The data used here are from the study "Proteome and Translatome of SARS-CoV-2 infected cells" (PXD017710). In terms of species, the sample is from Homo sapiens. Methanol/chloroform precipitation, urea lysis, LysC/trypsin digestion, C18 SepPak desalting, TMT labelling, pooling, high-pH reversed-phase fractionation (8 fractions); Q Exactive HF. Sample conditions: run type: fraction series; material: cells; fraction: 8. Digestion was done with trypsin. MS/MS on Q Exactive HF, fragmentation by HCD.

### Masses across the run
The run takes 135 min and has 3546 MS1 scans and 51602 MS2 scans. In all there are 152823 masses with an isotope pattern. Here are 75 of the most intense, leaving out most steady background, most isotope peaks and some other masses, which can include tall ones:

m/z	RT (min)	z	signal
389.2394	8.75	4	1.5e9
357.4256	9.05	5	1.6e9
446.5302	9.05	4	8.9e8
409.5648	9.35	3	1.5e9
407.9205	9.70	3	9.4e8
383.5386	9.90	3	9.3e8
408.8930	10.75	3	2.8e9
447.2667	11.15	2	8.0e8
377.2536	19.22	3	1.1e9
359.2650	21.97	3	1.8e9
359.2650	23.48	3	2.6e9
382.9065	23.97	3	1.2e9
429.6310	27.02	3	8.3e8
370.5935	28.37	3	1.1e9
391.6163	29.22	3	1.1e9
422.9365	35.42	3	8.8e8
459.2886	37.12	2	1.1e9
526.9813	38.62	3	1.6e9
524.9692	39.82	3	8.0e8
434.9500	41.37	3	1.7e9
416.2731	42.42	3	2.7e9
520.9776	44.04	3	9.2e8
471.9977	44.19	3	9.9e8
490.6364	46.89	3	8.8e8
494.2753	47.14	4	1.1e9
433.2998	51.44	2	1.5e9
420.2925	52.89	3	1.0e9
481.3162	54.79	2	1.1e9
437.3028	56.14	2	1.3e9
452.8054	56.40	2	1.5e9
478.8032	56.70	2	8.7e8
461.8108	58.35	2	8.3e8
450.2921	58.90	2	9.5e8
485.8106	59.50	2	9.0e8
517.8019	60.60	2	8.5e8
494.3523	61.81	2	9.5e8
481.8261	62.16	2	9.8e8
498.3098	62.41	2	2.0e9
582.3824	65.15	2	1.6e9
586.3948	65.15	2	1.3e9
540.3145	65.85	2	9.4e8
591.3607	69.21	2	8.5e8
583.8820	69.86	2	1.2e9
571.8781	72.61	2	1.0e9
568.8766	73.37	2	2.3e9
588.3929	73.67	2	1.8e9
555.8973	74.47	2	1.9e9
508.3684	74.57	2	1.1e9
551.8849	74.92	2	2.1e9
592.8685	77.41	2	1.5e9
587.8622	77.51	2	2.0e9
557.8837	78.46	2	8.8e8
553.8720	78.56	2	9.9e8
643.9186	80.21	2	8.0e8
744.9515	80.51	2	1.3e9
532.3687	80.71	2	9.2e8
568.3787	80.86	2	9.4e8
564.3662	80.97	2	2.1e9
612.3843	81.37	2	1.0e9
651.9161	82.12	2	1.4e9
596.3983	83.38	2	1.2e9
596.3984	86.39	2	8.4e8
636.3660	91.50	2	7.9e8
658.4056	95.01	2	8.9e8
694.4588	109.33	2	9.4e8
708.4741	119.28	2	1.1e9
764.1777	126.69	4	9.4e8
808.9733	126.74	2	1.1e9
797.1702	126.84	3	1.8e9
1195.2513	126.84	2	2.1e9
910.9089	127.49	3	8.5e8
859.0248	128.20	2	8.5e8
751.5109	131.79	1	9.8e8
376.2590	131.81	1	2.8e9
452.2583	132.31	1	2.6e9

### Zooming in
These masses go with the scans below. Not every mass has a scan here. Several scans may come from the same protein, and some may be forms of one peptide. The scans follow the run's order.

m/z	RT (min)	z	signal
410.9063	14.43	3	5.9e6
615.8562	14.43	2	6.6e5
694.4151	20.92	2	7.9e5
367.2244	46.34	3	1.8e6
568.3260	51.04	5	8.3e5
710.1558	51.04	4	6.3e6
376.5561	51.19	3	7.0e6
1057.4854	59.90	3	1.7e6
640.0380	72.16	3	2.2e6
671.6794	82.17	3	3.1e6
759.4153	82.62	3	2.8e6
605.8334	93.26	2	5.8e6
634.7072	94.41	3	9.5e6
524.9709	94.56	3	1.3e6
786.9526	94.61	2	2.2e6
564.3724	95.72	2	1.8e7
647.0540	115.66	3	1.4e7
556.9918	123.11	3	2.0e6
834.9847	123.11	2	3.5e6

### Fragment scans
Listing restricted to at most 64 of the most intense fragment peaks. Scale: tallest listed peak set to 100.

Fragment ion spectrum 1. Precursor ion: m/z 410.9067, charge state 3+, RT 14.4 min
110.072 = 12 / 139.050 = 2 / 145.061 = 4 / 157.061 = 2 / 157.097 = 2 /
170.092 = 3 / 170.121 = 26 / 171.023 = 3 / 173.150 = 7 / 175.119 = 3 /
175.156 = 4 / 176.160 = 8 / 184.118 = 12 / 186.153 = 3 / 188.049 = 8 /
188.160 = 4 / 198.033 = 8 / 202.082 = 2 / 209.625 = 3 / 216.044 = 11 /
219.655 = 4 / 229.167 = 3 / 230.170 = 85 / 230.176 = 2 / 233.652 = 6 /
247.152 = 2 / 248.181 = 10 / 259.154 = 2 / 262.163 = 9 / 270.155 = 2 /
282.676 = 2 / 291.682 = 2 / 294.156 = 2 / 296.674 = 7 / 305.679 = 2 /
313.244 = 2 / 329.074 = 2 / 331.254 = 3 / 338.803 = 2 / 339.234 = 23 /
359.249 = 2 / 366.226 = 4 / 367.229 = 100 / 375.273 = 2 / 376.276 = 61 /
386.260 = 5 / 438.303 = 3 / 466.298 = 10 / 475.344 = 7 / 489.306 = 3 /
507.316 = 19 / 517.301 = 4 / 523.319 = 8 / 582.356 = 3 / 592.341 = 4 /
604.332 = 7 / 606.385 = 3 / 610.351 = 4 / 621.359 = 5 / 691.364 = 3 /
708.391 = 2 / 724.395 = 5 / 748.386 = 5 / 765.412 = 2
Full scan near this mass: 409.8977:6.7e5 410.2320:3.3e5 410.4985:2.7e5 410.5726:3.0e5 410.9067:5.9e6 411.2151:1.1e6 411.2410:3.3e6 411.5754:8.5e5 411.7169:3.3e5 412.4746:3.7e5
Putative peptide: (+229.16)-HVGSNMK(+229.16)
Chance of being right: 99%
Marked peaks: 110.072 = immonium H, 145.061 = GS internal, 157.097 = VG internal, 184.118 = b1++, 202.082 = SN internal, 230.170 = tag ion, 233.652 = b2++, 262.163 = b3++, 296.674 = b4-H2O++, 305.679 = b4++, 339.234 = a1, 359.249 = y1-NH3, 367.229 = b1, 376.276 = y1, 438.303 = a2, 466.298 = b2, 489.306 = y2-H2O, 507.316 = y2, 523.319 = b3, 582.356 = a4, 592.341 = b4-H2O, 604.332 = y3-NH3, 610.351 = b4, 621.359 = y3, 691.364 = y4-NH3, 708.391 = y4, 724.395 = b5, 748.386 = y5-NH3, 765.412 = y5

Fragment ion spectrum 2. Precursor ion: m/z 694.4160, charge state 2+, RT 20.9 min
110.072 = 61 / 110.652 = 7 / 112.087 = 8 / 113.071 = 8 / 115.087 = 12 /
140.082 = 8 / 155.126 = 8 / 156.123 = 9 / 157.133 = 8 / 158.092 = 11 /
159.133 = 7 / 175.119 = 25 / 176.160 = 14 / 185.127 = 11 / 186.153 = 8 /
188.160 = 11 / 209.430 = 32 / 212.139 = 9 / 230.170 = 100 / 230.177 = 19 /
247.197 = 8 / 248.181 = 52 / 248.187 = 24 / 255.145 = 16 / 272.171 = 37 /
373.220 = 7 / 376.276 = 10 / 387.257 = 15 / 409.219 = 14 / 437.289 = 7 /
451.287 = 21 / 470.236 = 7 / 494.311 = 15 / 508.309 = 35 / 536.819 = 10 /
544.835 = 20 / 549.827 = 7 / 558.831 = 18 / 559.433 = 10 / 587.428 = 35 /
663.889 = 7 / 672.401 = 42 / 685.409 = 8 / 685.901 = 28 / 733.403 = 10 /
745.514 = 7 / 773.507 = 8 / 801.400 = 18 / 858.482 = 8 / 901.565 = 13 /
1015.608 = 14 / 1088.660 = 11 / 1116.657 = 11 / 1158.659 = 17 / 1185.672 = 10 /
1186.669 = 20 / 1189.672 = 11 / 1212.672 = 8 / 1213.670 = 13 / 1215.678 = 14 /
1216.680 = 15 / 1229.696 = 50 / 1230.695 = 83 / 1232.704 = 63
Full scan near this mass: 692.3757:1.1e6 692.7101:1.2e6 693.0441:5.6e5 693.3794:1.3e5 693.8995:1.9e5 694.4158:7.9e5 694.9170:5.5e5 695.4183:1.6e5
Putative peptide: (+229.16)-K(+229.16)WQNTPR
Chance of being right: 99%
Marked peaks: 112.087 = immonium R-NH3, 158.092 = y1-NH3, 175.119 = y1, 230.170 = tag ion, 255.145 = y2-NH3, 272.171 = y2, 373.220 = y3, 470.236 = y4-NH3, 508.309 = b4++, 549.827 = b5-H2O++, 558.831 = b5++, 559.433 = a1, 587.428 = b1, 685.409 = precursor-H2O++, 685.901 = precursor-NH3++, 745.514 = a2, 773.507 = b2, 801.400 = y6, 901.565 = b3, 1015.608 = b4, 1088.660 = a5, 1116.657 = b5

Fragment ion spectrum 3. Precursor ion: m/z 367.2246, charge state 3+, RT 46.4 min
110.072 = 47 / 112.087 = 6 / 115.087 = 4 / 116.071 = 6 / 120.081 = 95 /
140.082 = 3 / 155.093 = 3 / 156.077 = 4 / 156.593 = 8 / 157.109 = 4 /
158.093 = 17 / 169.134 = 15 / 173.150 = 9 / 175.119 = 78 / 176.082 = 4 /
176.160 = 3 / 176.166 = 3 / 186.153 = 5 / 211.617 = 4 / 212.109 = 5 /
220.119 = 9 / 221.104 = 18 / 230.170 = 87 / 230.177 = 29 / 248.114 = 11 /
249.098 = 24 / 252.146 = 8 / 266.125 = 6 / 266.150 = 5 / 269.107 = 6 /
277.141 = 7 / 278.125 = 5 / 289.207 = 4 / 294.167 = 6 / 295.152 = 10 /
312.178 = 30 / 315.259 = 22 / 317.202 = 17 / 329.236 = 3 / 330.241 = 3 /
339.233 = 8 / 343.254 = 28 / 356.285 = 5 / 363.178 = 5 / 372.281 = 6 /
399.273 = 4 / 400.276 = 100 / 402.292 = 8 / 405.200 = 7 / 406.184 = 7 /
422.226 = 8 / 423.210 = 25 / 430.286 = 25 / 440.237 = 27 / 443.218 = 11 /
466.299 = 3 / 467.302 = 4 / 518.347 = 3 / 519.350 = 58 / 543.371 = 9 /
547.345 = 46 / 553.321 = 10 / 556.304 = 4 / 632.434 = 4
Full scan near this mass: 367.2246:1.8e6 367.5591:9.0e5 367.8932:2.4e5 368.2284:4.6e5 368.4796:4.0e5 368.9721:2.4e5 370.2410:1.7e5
Putative peptide: (+229.16)-IGFLQHR
Chance of being right: 99%
Marked peaks: 110.072 = immonium H, 112.087 = immonium R-NH3, 120.081 = immonium F, 156.593 = y2++, 157.109 = y1-H2O, 158.093 = y1-NH3, 175.119 = y1, 212.109 = y3-NH3++, 230.170 = tag ion, 266.125 = QH internal, 294.167 = y2-H2O, 295.152 = y2-NH3, 312.178 = y2, 315.259 = a1, 343.254 = b1, 372.281 = a2, 400.276 = b2, 422.226 = y3-H2O, 423.210 = y3-NH3, 440.237 = y3, 519.350 = a3, 547.345 = b3, 553.321 = y4

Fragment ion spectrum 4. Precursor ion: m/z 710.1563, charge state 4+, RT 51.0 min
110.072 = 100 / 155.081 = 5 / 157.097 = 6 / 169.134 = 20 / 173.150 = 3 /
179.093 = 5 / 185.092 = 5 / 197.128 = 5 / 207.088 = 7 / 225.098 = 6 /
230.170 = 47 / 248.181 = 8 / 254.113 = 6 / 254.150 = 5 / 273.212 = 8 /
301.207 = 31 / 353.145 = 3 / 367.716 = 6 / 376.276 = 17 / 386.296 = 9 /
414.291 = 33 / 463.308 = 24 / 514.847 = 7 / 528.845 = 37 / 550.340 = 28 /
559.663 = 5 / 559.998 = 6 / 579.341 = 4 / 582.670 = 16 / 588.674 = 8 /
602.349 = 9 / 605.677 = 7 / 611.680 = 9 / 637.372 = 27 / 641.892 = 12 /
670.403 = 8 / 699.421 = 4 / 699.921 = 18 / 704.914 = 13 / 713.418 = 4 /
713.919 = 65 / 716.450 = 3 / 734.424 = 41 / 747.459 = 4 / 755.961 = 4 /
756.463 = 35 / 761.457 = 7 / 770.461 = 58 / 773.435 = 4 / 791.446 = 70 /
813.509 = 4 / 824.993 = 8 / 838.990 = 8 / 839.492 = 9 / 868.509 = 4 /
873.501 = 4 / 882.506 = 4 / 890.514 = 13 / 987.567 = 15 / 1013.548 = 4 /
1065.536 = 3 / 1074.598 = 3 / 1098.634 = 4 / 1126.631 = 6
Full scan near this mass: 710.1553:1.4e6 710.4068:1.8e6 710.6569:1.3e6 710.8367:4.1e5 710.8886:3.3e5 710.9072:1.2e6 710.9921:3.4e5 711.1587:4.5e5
Putative peptide: (+229.16)-ALPTSK(+229.16)PEGSLHSSPVGPSSSK(+229.16)
Chance of being right: 99%
Marked peaks: 110.072 = immonium H, 155.081 = GP internal, 157.097 = VG internal, 169.134 = PV-CO internal, 185.092 = SP internal, 197.128 = PV internal, 207.088 = HS-H2O internal, 225.098 = HS internal, 230.170 = tag ion, 254.150 = PVG internal, 273.212 = a1, 301.207 = b1, 367.716 = y5++, 376.276 = y1, 386.296 = a2, 414.291 = b2, 463.308 = y2, 528.845 = b6++, 550.340 = y3, 559.663 = b12+++, 559.998 = b12+++ 13C, 588.674 = b13+++, 637.372 = y4, 641.892 = b8++, 670.403 = b9++, 699.421 = b5, 704.914 = b10-H2O++, 713.919 = b10++, 734.424 = y5, 761.457 = b11-H2O++, 770.461 = b11++, 773.435 = y6-H2O, 791.446 = y6, 838.990 = b12++, 839.492 = b12++ 13C, 882.506 = b13++, 890.514 = y7, 987.567 = y8, 1074.598 = y9

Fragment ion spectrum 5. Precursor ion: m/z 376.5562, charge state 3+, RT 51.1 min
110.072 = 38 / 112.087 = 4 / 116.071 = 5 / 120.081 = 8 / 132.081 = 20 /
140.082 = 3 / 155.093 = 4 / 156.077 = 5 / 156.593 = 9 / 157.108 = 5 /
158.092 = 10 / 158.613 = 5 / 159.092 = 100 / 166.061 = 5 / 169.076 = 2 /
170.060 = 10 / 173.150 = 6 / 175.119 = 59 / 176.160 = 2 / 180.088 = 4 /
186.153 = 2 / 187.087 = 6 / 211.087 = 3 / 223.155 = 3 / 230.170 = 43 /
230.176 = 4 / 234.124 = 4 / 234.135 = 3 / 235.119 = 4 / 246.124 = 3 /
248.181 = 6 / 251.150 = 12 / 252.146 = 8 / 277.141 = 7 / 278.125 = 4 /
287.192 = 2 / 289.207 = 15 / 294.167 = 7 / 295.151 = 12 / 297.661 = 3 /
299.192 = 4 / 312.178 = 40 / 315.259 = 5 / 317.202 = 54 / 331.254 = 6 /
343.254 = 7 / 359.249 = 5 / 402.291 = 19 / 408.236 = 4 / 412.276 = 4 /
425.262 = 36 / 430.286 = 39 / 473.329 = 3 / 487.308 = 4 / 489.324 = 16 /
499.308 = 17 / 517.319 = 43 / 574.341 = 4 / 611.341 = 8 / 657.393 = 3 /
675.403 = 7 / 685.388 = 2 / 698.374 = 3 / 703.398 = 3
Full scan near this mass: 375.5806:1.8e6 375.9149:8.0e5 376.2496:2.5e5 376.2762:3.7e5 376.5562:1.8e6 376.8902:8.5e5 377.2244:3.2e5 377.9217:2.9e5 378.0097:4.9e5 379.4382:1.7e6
Putative peptide: (+229.16)-SLSWLHR
Chance of being right: 99%
Marked peaks: 110.072 = immonium H, 112.087 = immonium R-NH3, 156.593 = y2++, 157.108 = y1-H2O, 158.092 = y1-NH3, 159.092 = immonium W, 175.119 = y1, 223.155 = LH-CO internal, 230.170 = tag ion, 251.150 = LH internal, 289.207 = a1, 294.167 = y2-H2O, 295.151 = y2-NH3, 297.661 = y4-NH3++, 312.178 = y2, 317.202 = b1, 402.291 = a2, 408.236 = y3-NH3, 412.276 = b2-H2O, 425.262 = y3, 430.286 = b2, 489.324 = a3, 499.308 = b3-H2O, 517.319 = b3, 611.341 = y4, 675.403 = a4, 685.388 = b4-H2O, 698.374 = y5, 703.398 = b4

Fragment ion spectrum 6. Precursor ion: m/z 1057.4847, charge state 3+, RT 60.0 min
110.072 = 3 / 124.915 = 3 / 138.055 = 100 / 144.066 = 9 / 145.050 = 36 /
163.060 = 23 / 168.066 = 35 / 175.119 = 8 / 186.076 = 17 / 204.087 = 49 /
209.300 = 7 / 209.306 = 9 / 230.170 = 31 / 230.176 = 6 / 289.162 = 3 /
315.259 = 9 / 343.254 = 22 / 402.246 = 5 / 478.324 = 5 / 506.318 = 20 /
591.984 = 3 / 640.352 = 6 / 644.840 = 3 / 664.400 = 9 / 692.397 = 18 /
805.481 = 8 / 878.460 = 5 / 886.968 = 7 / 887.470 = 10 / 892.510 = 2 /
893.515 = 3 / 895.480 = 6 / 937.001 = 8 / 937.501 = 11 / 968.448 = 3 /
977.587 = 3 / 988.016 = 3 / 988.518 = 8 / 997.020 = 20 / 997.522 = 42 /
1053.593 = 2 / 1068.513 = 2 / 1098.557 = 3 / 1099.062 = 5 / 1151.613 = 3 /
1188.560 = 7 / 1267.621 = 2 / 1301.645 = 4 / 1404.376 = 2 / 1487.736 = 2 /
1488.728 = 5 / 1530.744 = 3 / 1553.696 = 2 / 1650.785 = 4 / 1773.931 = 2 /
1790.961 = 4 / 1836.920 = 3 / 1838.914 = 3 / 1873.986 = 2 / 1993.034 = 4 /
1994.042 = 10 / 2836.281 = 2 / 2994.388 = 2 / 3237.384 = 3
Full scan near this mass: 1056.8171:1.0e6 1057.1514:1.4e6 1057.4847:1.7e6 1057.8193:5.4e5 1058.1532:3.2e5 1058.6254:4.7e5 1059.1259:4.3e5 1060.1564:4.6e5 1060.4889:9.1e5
Putative peptide: (+229.16)-LYWISSGN(+1378.48)HTINR via the M+2 peak
Chance of being right: 90%
Marked peaks: 110.072 = immonium H, 138.055 = HexNAc fragment oxonium, 144.066 = HexNAc fragment oxonium, 168.066 = HexNAc-2H2O oxonium, 175.119 = y1, 186.076 = HexNAc-H2O oxonium, 204.087 = HexNAc oxonium, 230.170 = tag ion, 289.162 = y2, 315.259 = a1, 343.254 = b1, 402.246 = y3, 478.324 = a2, 506.318 = b2, 640.352 = y5, 664.400 = a3, 692.397 = b3, 805.481 = b4, 892.510 = b5, 893.515 = b5 13C, 895.480 = Y0++, 968.448 = y9-NH3, 997.020 = Y1++, 997.522 = Y1++ 13C, 1098.557 = y10, 1267.621 = y11-NH3, 1993.034 = Y1, 1994.042 = Y1 13C

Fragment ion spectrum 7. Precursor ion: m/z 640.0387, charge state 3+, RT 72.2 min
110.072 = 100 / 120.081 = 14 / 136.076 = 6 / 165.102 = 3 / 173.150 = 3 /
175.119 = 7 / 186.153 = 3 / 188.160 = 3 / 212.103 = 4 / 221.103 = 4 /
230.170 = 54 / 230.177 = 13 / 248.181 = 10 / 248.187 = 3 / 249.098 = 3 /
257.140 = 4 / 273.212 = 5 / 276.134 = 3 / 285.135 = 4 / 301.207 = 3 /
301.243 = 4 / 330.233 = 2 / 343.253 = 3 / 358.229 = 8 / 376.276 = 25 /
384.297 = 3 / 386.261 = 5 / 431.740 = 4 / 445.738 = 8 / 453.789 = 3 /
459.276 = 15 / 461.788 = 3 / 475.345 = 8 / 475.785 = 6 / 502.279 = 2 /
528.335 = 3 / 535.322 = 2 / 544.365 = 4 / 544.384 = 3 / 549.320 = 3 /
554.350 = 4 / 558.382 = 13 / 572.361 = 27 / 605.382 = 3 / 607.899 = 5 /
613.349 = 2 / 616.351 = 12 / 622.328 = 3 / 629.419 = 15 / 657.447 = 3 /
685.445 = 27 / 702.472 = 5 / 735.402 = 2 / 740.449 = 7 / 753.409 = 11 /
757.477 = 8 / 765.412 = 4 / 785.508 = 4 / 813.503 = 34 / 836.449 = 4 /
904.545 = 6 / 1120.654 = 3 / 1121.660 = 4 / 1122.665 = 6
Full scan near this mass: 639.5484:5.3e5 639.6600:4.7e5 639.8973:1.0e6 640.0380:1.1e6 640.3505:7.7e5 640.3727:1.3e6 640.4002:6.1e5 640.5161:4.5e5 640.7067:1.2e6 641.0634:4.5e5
Putative peptide: (+229.16)-QTLIQHFQAM(+15.99)VK(+229.16)
Chance of being right: 99%
Marked peaks: 110.072 = immonium H, 120.081 = immonium F, 230.170 = tag ion, 257.140 = HF-CO internal, 276.134 = FQ internal, 285.135 = HF internal, 330.233 = a1, 358.229 = b1, 376.276 = y1, 459.276 = b2, 475.345 = y2, 475.785 = b6++, 544.365 = a3, 549.320 = b7++, 554.350 = b3-H2O, 558.382 = y3-CH4SO, 572.361 = b3, 613.349 = b8++, 629.419 = y4-CH4SO, 657.447 = a4, 685.445 = b4, 757.477 = y5-CH4SO, 785.508 = a5, 813.503 = b5, 904.545 = y6-CH4SO

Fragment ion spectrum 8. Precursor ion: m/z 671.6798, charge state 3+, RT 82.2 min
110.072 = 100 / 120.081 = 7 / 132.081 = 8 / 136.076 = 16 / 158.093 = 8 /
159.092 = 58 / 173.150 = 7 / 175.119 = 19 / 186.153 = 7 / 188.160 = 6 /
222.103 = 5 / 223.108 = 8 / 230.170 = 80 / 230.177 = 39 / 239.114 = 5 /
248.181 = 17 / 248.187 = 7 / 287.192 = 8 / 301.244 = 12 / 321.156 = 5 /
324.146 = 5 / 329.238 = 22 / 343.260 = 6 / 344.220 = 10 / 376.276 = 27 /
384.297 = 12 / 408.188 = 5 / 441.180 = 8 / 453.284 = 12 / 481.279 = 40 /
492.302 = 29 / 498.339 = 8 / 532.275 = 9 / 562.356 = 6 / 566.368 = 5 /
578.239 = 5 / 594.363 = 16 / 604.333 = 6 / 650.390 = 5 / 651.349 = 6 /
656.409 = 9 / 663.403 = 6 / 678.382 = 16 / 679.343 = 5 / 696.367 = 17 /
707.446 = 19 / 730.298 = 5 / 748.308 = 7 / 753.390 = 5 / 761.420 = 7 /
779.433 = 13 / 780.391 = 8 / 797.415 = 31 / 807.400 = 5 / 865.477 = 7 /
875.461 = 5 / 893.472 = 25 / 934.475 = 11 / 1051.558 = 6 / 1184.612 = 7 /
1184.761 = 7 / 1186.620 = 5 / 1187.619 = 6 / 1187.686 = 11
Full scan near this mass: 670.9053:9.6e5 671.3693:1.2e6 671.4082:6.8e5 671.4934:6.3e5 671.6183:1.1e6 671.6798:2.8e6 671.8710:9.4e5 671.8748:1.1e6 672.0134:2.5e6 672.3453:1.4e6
Putative peptide: (+229.16)-VYWTNWHTGTISYR
Chance of being right: 99%
Marked peaks: 110.072 = immonium H, 136.076 = immonium Y, 158.093 = y1-NH3, 159.092 = immonium W, 175.119 = y1, 230.170 = tag ion, 239.114 = HT internal, 301.244 = a1, 321.156 = y2-NH3, 324.146 = WH internal, 329.238 = b1, 408.188 = y3-NH3, 492.302 = b2, 650.390 = a3, 678.382 = b3, 679.343 = y6-NH3, 696.367 = y6, 761.420 = b4-H2O, 779.433 = b4, 780.391 = y7-NH3, 797.415 = y7, 865.477 = a5, 875.461 = b5-H2O, 893.472 = b5, 934.475 = y8

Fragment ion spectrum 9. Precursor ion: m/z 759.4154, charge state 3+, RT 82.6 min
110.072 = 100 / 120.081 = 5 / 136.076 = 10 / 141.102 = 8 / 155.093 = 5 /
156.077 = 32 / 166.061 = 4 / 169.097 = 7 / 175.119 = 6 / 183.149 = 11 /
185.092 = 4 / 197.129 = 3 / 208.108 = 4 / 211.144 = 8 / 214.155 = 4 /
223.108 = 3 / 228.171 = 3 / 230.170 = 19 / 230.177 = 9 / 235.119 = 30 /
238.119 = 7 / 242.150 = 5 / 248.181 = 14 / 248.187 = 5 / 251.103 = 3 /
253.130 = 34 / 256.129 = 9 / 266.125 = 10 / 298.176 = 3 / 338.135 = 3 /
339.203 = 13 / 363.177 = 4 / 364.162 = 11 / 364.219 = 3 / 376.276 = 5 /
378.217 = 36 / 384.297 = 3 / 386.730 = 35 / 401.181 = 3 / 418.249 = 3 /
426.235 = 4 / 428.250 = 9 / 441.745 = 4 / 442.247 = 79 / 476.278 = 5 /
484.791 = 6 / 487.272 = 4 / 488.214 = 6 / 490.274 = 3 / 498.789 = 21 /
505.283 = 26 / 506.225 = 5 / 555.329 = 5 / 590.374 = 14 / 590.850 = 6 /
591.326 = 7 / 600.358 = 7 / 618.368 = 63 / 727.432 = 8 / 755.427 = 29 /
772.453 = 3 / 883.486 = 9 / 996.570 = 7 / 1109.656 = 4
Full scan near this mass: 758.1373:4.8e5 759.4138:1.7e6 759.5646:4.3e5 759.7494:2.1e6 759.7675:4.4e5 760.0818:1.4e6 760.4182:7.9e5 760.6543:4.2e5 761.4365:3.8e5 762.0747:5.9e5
Putative peptide: (+229.16)-TSSIHQLIAPASYSPIQPH
Chance of being right: 99%
Marked peaks: 110.072 = immonium H, 136.076 = immonium Y, 141.102 = AP-CO internal, 156.077 = y1, 169.097 = AP internal, 183.149 = PI-CO internal, 185.092 = SP internal, 211.144 = PI internal, 214.155 = QL-CO internal, 223.108 = SY-CO internal, 230.170 = tag ion, 235.119 = y2-H2O, 238.119 = PAS-H2O internal, 242.150 = QL internal, 251.103 = SY internal, 253.130 = y2, 256.129 = PAS internal, 266.125 = HQ internal, 298.176 = SPI internal, 338.135 = SYS internal, 339.203 = PIQ internal, 363.177 = y3-H2O, 364.162 = y3-NH3, 378.217 = b5++, 418.249 = b2, 426.235 = SPIQ internal, 442.247 = b6++, 487.272 = b3-H2O, 490.274 = b7-NH3++, 498.789 = b7++, 505.283 = b3, 506.225 = PASYS internal, 555.329 = b8++, 590.374 = a4, 590.850 = b9++, 591.326 = y5, 600.358 = b4-H2O, 618.368 = b4, 727.432 = a5, 755.427 = b5, 883.486 = b6, 996.570 = b7, 1109.656 = b8

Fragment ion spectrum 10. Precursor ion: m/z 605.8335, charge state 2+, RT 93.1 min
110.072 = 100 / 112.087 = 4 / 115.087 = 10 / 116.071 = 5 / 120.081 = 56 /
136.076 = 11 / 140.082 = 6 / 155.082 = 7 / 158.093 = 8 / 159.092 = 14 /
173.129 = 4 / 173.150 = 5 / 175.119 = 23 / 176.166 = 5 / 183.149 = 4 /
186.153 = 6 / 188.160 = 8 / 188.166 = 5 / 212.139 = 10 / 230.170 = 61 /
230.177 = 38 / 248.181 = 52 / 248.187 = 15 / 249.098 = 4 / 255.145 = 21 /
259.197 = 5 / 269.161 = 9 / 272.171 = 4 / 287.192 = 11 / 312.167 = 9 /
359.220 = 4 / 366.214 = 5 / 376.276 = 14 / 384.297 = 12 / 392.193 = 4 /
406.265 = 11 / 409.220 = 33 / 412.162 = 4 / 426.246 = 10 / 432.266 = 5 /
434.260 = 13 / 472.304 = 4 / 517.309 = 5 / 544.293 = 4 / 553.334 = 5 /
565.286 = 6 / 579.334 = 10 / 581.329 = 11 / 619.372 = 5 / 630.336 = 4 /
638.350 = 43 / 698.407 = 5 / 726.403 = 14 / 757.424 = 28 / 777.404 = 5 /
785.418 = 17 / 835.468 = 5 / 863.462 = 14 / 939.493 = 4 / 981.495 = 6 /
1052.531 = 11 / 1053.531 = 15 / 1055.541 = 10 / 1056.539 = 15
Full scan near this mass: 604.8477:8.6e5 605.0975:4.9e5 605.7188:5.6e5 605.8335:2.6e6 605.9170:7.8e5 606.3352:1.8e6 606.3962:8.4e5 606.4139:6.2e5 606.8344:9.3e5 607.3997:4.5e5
Putative peptide: (+229.16)-GFFGFPGPR
Chance of being right: 99%
Marked peaks: 112.087 = immonium R-NH3, 120.081 = immonium F, 158.093 = y1-NH3, 175.119 = y1, 230.170 = tag ion, 255.145 = y2-NH3, 259.197 = a1, 272.171 = y2, 287.192 = b1, 312.167 = y3-NH3, 406.265 = a2, 409.220 = y4-NH3, 426.246 = y4, 434.260 = b2, 553.334 = a3, 581.329 = b3, 630.336 = y6, 638.350 = b4, 757.424 = a5, 777.404 = y7, 785.418 = b5, 939.493 = b7

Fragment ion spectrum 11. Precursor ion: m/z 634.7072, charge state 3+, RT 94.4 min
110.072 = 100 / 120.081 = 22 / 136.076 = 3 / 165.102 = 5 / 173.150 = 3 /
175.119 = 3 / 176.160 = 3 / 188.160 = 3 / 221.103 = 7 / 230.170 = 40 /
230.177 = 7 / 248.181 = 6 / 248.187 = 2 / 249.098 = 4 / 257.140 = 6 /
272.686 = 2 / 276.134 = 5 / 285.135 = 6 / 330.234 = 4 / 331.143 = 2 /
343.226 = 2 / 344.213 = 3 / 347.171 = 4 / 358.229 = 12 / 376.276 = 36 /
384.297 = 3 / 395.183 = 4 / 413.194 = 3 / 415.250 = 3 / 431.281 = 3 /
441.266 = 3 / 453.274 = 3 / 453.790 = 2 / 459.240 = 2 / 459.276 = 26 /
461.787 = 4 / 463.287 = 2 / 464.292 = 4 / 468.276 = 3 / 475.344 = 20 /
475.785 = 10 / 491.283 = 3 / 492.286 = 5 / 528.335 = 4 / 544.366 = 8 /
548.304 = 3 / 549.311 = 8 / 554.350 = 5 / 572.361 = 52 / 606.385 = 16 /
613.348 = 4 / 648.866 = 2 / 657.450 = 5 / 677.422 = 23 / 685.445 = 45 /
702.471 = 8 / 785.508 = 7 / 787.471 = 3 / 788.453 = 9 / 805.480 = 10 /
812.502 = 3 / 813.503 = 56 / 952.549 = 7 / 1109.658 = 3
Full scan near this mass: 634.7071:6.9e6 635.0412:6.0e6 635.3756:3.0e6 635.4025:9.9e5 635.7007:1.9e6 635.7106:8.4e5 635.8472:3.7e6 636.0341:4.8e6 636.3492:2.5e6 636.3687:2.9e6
Compared with scan 7, the neutral mass is about 15.99 Da lighter. Shared peaks include that scan's b2, b3, b4, b5, b6++, b8++, y1 and y2.
Putative peptide: (+229.16)-QTLIQHFQAMVK(+229.16)
Chance of being right: 99%
Marked peaks: 110.072 = immonium H, 120.081 = immonium F, 230.170 = tag ion, 257.140 = HF-CO internal, 276.134 = FQ internal, 285.135 = HF internal, 330.234 = a1, 331.143 = QAM internal, 347.171 = FQA internal, 358.229 = b1, 376.276 = y1, 413.194 = QHF internal, 431.281 = a2, 441.266 = b2-H2O, 459.276 = b2, 475.344 = y2, 475.785 = b6++, 544.366 = a3, 554.350 = b3-H2O, 572.361 = b3, 606.385 = y3, 613.348 = b8++, 648.866 = b9++, 657.450 = a4, 677.422 = y4, 685.445 = b4, 785.508 = a5, 788.453 = y5-NH3, 805.480 = y5, 813.503 = b5, 952.549 = y6

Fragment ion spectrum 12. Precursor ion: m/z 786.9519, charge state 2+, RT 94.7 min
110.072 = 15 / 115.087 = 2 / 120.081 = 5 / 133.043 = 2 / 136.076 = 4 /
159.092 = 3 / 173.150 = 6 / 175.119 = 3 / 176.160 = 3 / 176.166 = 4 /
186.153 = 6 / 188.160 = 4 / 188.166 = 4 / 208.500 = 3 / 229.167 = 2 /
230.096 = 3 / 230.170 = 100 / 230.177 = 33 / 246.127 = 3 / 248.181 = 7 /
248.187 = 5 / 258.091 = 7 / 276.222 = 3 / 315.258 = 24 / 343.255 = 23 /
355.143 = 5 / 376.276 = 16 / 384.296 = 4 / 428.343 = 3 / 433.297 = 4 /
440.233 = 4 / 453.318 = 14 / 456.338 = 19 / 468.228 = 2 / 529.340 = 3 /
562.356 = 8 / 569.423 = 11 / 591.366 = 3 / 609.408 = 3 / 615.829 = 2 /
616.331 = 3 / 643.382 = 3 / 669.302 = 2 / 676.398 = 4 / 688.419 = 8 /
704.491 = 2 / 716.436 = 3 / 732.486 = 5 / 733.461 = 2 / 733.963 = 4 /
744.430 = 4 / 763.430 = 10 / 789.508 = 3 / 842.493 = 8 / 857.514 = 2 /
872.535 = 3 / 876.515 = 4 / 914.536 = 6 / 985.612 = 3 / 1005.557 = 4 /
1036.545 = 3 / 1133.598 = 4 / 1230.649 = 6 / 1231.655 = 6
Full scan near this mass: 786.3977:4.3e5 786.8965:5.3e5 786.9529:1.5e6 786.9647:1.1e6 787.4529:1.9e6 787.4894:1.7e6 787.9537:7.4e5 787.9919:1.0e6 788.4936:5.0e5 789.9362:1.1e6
Putative peptide: (+229.16)-IPPC(+57.02)ISNWK(+229.16)
Chance of being right: 99%
Marked peaks: 133.043 = immonium C(cam), 159.092 = immonium W, 230.170 = tag ion, 315.258 = a1, 343.255 = b1, 355.143 = PPC(+57.02) internal, 376.276 = y1, 468.228 = PPC(+57.02)I internal, 562.356 = y2, 615.829 = y8++, 616.331 = y8++ 13C, 669.302 = PPC(+57.02)ISN internal, 676.398 = y3, 763.430 = y4, 876.515 = y5, 1036.545 = y6, 1133.598 = y7, 1230.649 = y8, 1231.655 = y8 13C

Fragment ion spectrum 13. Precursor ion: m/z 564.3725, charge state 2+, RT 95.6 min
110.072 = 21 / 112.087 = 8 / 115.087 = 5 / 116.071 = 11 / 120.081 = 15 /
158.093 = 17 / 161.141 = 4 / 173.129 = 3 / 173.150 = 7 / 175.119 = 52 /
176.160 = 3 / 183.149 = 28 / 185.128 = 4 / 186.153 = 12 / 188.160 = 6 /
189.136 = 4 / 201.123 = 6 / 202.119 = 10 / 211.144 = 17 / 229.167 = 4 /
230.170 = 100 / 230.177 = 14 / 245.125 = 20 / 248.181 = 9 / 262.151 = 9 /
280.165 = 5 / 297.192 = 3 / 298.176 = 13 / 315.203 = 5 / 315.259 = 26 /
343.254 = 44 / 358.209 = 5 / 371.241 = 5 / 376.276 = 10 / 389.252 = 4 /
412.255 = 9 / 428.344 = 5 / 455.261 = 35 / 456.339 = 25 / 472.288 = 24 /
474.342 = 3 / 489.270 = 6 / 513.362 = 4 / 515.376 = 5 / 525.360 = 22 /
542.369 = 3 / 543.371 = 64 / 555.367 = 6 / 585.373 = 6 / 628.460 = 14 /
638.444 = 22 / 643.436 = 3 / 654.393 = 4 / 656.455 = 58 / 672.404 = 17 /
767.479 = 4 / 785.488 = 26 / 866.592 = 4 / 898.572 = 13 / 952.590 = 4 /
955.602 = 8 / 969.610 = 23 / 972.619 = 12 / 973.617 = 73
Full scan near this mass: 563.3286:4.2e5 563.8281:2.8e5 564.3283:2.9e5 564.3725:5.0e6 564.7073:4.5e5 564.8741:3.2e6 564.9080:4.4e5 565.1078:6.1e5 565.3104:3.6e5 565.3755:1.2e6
Putative peptide: (+229.16)-LISLPLSR
Chance of being right: 99%
Marked peaks: 112.087 = immonium R-NH3, 158.093 = y1-NH3, 173.129 = IS-CO internal, 175.119 = y1, 183.149 = LP-CO internal, 201.123 = IS internal, 211.144 = LP internal, 230.170 = tag ion, 245.125 = y2-NH3, 262.151 = y2, 280.165 = SLP-H2O internal, 298.176 = SLP internal, 315.259 = a1, 343.254 = b1, 358.209 = y3-NH3, 428.344 = a2, 455.261 = y4-NH3, 456.339 = b2, 472.288 = y4, 515.376 = a3, 525.360 = b3-H2O, 543.371 = b3, 555.367 = precursor-H2O++, 585.373 = y5, 628.460 = a4, 638.444 = b4-H2O, 654.393 = y6-H2O, 656.455 = b4, 672.404 = y6, 767.479 = y7-H2O, 785.488 = y7, 866.592 = b6

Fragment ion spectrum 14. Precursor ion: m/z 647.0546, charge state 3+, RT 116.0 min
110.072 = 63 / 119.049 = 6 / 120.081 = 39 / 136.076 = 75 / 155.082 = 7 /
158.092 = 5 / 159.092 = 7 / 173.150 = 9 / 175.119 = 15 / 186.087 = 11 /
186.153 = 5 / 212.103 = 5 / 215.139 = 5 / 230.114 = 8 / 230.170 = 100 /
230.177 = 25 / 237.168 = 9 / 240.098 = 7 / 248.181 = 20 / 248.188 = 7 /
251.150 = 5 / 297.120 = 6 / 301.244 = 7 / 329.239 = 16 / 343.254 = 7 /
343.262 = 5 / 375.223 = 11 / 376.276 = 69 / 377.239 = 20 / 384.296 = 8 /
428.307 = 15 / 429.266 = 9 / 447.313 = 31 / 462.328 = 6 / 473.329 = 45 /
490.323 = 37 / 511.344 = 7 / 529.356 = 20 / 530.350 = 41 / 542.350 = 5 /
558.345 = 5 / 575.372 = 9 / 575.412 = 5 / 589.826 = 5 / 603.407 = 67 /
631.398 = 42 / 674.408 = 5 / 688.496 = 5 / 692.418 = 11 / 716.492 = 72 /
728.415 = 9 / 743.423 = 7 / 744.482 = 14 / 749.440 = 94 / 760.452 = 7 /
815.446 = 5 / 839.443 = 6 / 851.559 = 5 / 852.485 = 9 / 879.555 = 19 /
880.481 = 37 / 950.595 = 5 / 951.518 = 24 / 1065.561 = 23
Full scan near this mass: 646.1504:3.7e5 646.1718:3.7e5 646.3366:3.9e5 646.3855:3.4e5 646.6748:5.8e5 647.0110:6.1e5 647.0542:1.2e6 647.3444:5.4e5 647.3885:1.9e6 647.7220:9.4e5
Putative peptide: (+229.16)-FLLLYATQQGQAK(+229.16)
Chance of being right: 99%
Marked peaks: 120.081 = immonium F, 136.076 = immonium Y, 230.170 = tag ion, 376.276 = y1, 377.239 = b1, 447.313 = y2, 462.328 = a2, 490.323 = b2, 558.345 = y3-NH3, 575.372 = y3, 575.412 = a3, 603.407 = b3, 688.496 = a4, 716.492 = b4, 743.423 = y5-NH3, 760.452 = y5, 851.559 = a5, 879.555 = b5, 950.595 = b6

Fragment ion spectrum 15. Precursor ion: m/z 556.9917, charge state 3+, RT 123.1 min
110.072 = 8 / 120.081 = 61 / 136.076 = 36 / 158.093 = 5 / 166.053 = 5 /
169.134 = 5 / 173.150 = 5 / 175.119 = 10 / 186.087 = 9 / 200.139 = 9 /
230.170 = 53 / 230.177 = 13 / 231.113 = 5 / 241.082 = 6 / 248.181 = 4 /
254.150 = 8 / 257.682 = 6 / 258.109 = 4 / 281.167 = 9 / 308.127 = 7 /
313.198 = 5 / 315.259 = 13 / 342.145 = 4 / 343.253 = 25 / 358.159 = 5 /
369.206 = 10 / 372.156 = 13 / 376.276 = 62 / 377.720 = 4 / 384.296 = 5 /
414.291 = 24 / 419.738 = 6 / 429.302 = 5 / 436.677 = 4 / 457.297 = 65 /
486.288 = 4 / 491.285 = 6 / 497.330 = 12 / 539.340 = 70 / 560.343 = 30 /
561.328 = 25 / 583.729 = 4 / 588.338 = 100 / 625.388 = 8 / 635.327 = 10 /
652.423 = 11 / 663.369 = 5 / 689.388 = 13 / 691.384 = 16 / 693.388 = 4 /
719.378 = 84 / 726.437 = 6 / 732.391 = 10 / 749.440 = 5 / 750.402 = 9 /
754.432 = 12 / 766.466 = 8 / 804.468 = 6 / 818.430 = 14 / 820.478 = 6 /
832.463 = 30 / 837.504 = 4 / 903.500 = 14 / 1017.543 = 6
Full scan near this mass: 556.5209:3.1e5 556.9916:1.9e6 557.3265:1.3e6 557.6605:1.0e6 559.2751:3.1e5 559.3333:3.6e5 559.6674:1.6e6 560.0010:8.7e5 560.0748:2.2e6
Putative peptide: (+229.16)-INMMLANLYK(+229.16)
Chance of being right: 99%
Marked peaks: 136.076 = immonium Y, 158.093 = AN-CO internal, 186.087 = AN internal, 230.170 = tag ion, 315.259 = a1, 343.253 = b1, 376.276 = y1, 429.302 = a2, 457.297 = b2, 539.340 = y2, 560.343 = a3, 588.338 = b3, 652.423 = y3, 691.384 = a4, 719.378 = b4, 749.440 = y4-NH3, 766.466 = y4, 804.468 = a5, 820.478 = y5-NH3, 832.463 = b5, 837.504 = y5, 903.500 = b6, 1017.543 = b7

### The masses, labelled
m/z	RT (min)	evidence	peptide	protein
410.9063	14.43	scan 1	(+229.16)-HVGSNMK(+229.16)	LRP1
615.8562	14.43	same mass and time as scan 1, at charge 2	(+229.16)-HVGSNMK(+229.16)	LRP1
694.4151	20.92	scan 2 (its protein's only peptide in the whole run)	(+229.16)-K(+229.16)WQNTPR	NUP58 (rests on one peptide)
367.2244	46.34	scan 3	(+229.16)-IGFLQHR	MTRR
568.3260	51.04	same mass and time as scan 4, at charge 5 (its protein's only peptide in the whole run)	(+229.16)-ALPTSK(+229.16)PEGSLHSSPVGPSSSK(+229.16)	ZC3H4 (rests on one peptide)
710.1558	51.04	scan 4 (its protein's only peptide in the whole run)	(+229.16)-ALPTSK(+229.16)PEGSLHSSPVGPSSSK(+229.16)	ZC3H4 (rests on one peptide)
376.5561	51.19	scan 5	(+229.16)-SLSWLHR	GEMIN4
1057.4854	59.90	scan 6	(+229.16)-LYWISSGN(+1378.48)HTINR via the M+2 peak	LRP1
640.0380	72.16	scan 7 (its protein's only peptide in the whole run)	(+229.16)-QTLIQHFQAM(+15.99)VK(+229.16)	APLP2 (rests on one peptide)
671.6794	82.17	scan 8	(+229.16)-VYWTNWHTGTISYR	LRP1
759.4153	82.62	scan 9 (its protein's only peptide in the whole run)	(+229.16)-TSSIHQLIAPASYSPIQPH	PHC3 (rests on one peptide)
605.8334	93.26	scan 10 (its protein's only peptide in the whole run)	(+229.16)-GFFGFPGPR	HAX1 (rests on one peptide)
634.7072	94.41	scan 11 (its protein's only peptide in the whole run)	(+229.16)-QTLIQHFQAMVK(+229.16)	APLP2 (rests on one peptide)
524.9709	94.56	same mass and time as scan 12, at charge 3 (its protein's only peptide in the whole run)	(+229.16)-IPPC(+57.02)ISNWK(+229.16)	SNW1 (rests on one peptide)
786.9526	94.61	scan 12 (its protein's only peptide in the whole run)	(+229.16)-IPPC(+57.02)ISNWK(+229.16)	SNW1 (rests on one peptide)
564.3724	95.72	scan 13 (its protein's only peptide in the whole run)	(+229.16)-LISLPLSR	CHRAC1 (rests on one peptide)
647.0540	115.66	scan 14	(+229.16)-FLLLYATQQGQAK(+229.16)	MTRR
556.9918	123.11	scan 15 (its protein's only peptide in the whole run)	(+229.16)-INMMLANLYK(+229.16)	ANAPC7 (rests on one peptide)
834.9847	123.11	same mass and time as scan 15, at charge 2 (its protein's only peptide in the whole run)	(+229.16)-INMMLANLYK(+229.16)	ANAPC7 (rests on one peptide)

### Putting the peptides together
- Scans 1, 6 and 8: 3 peptides of Prolow-density lipoprotein receptor-related protein 1 (LRP1, Q07954). These scans cover residues 1756-1768, 2448-2454 and 3914-3927 of its 4544 residues.
- Scans 3 and 14: 2 peptides of Methionine synthase reductase (MTRR, Q9UBK8). These scans cover residues 4-16 and 553-559 of its 698 residues.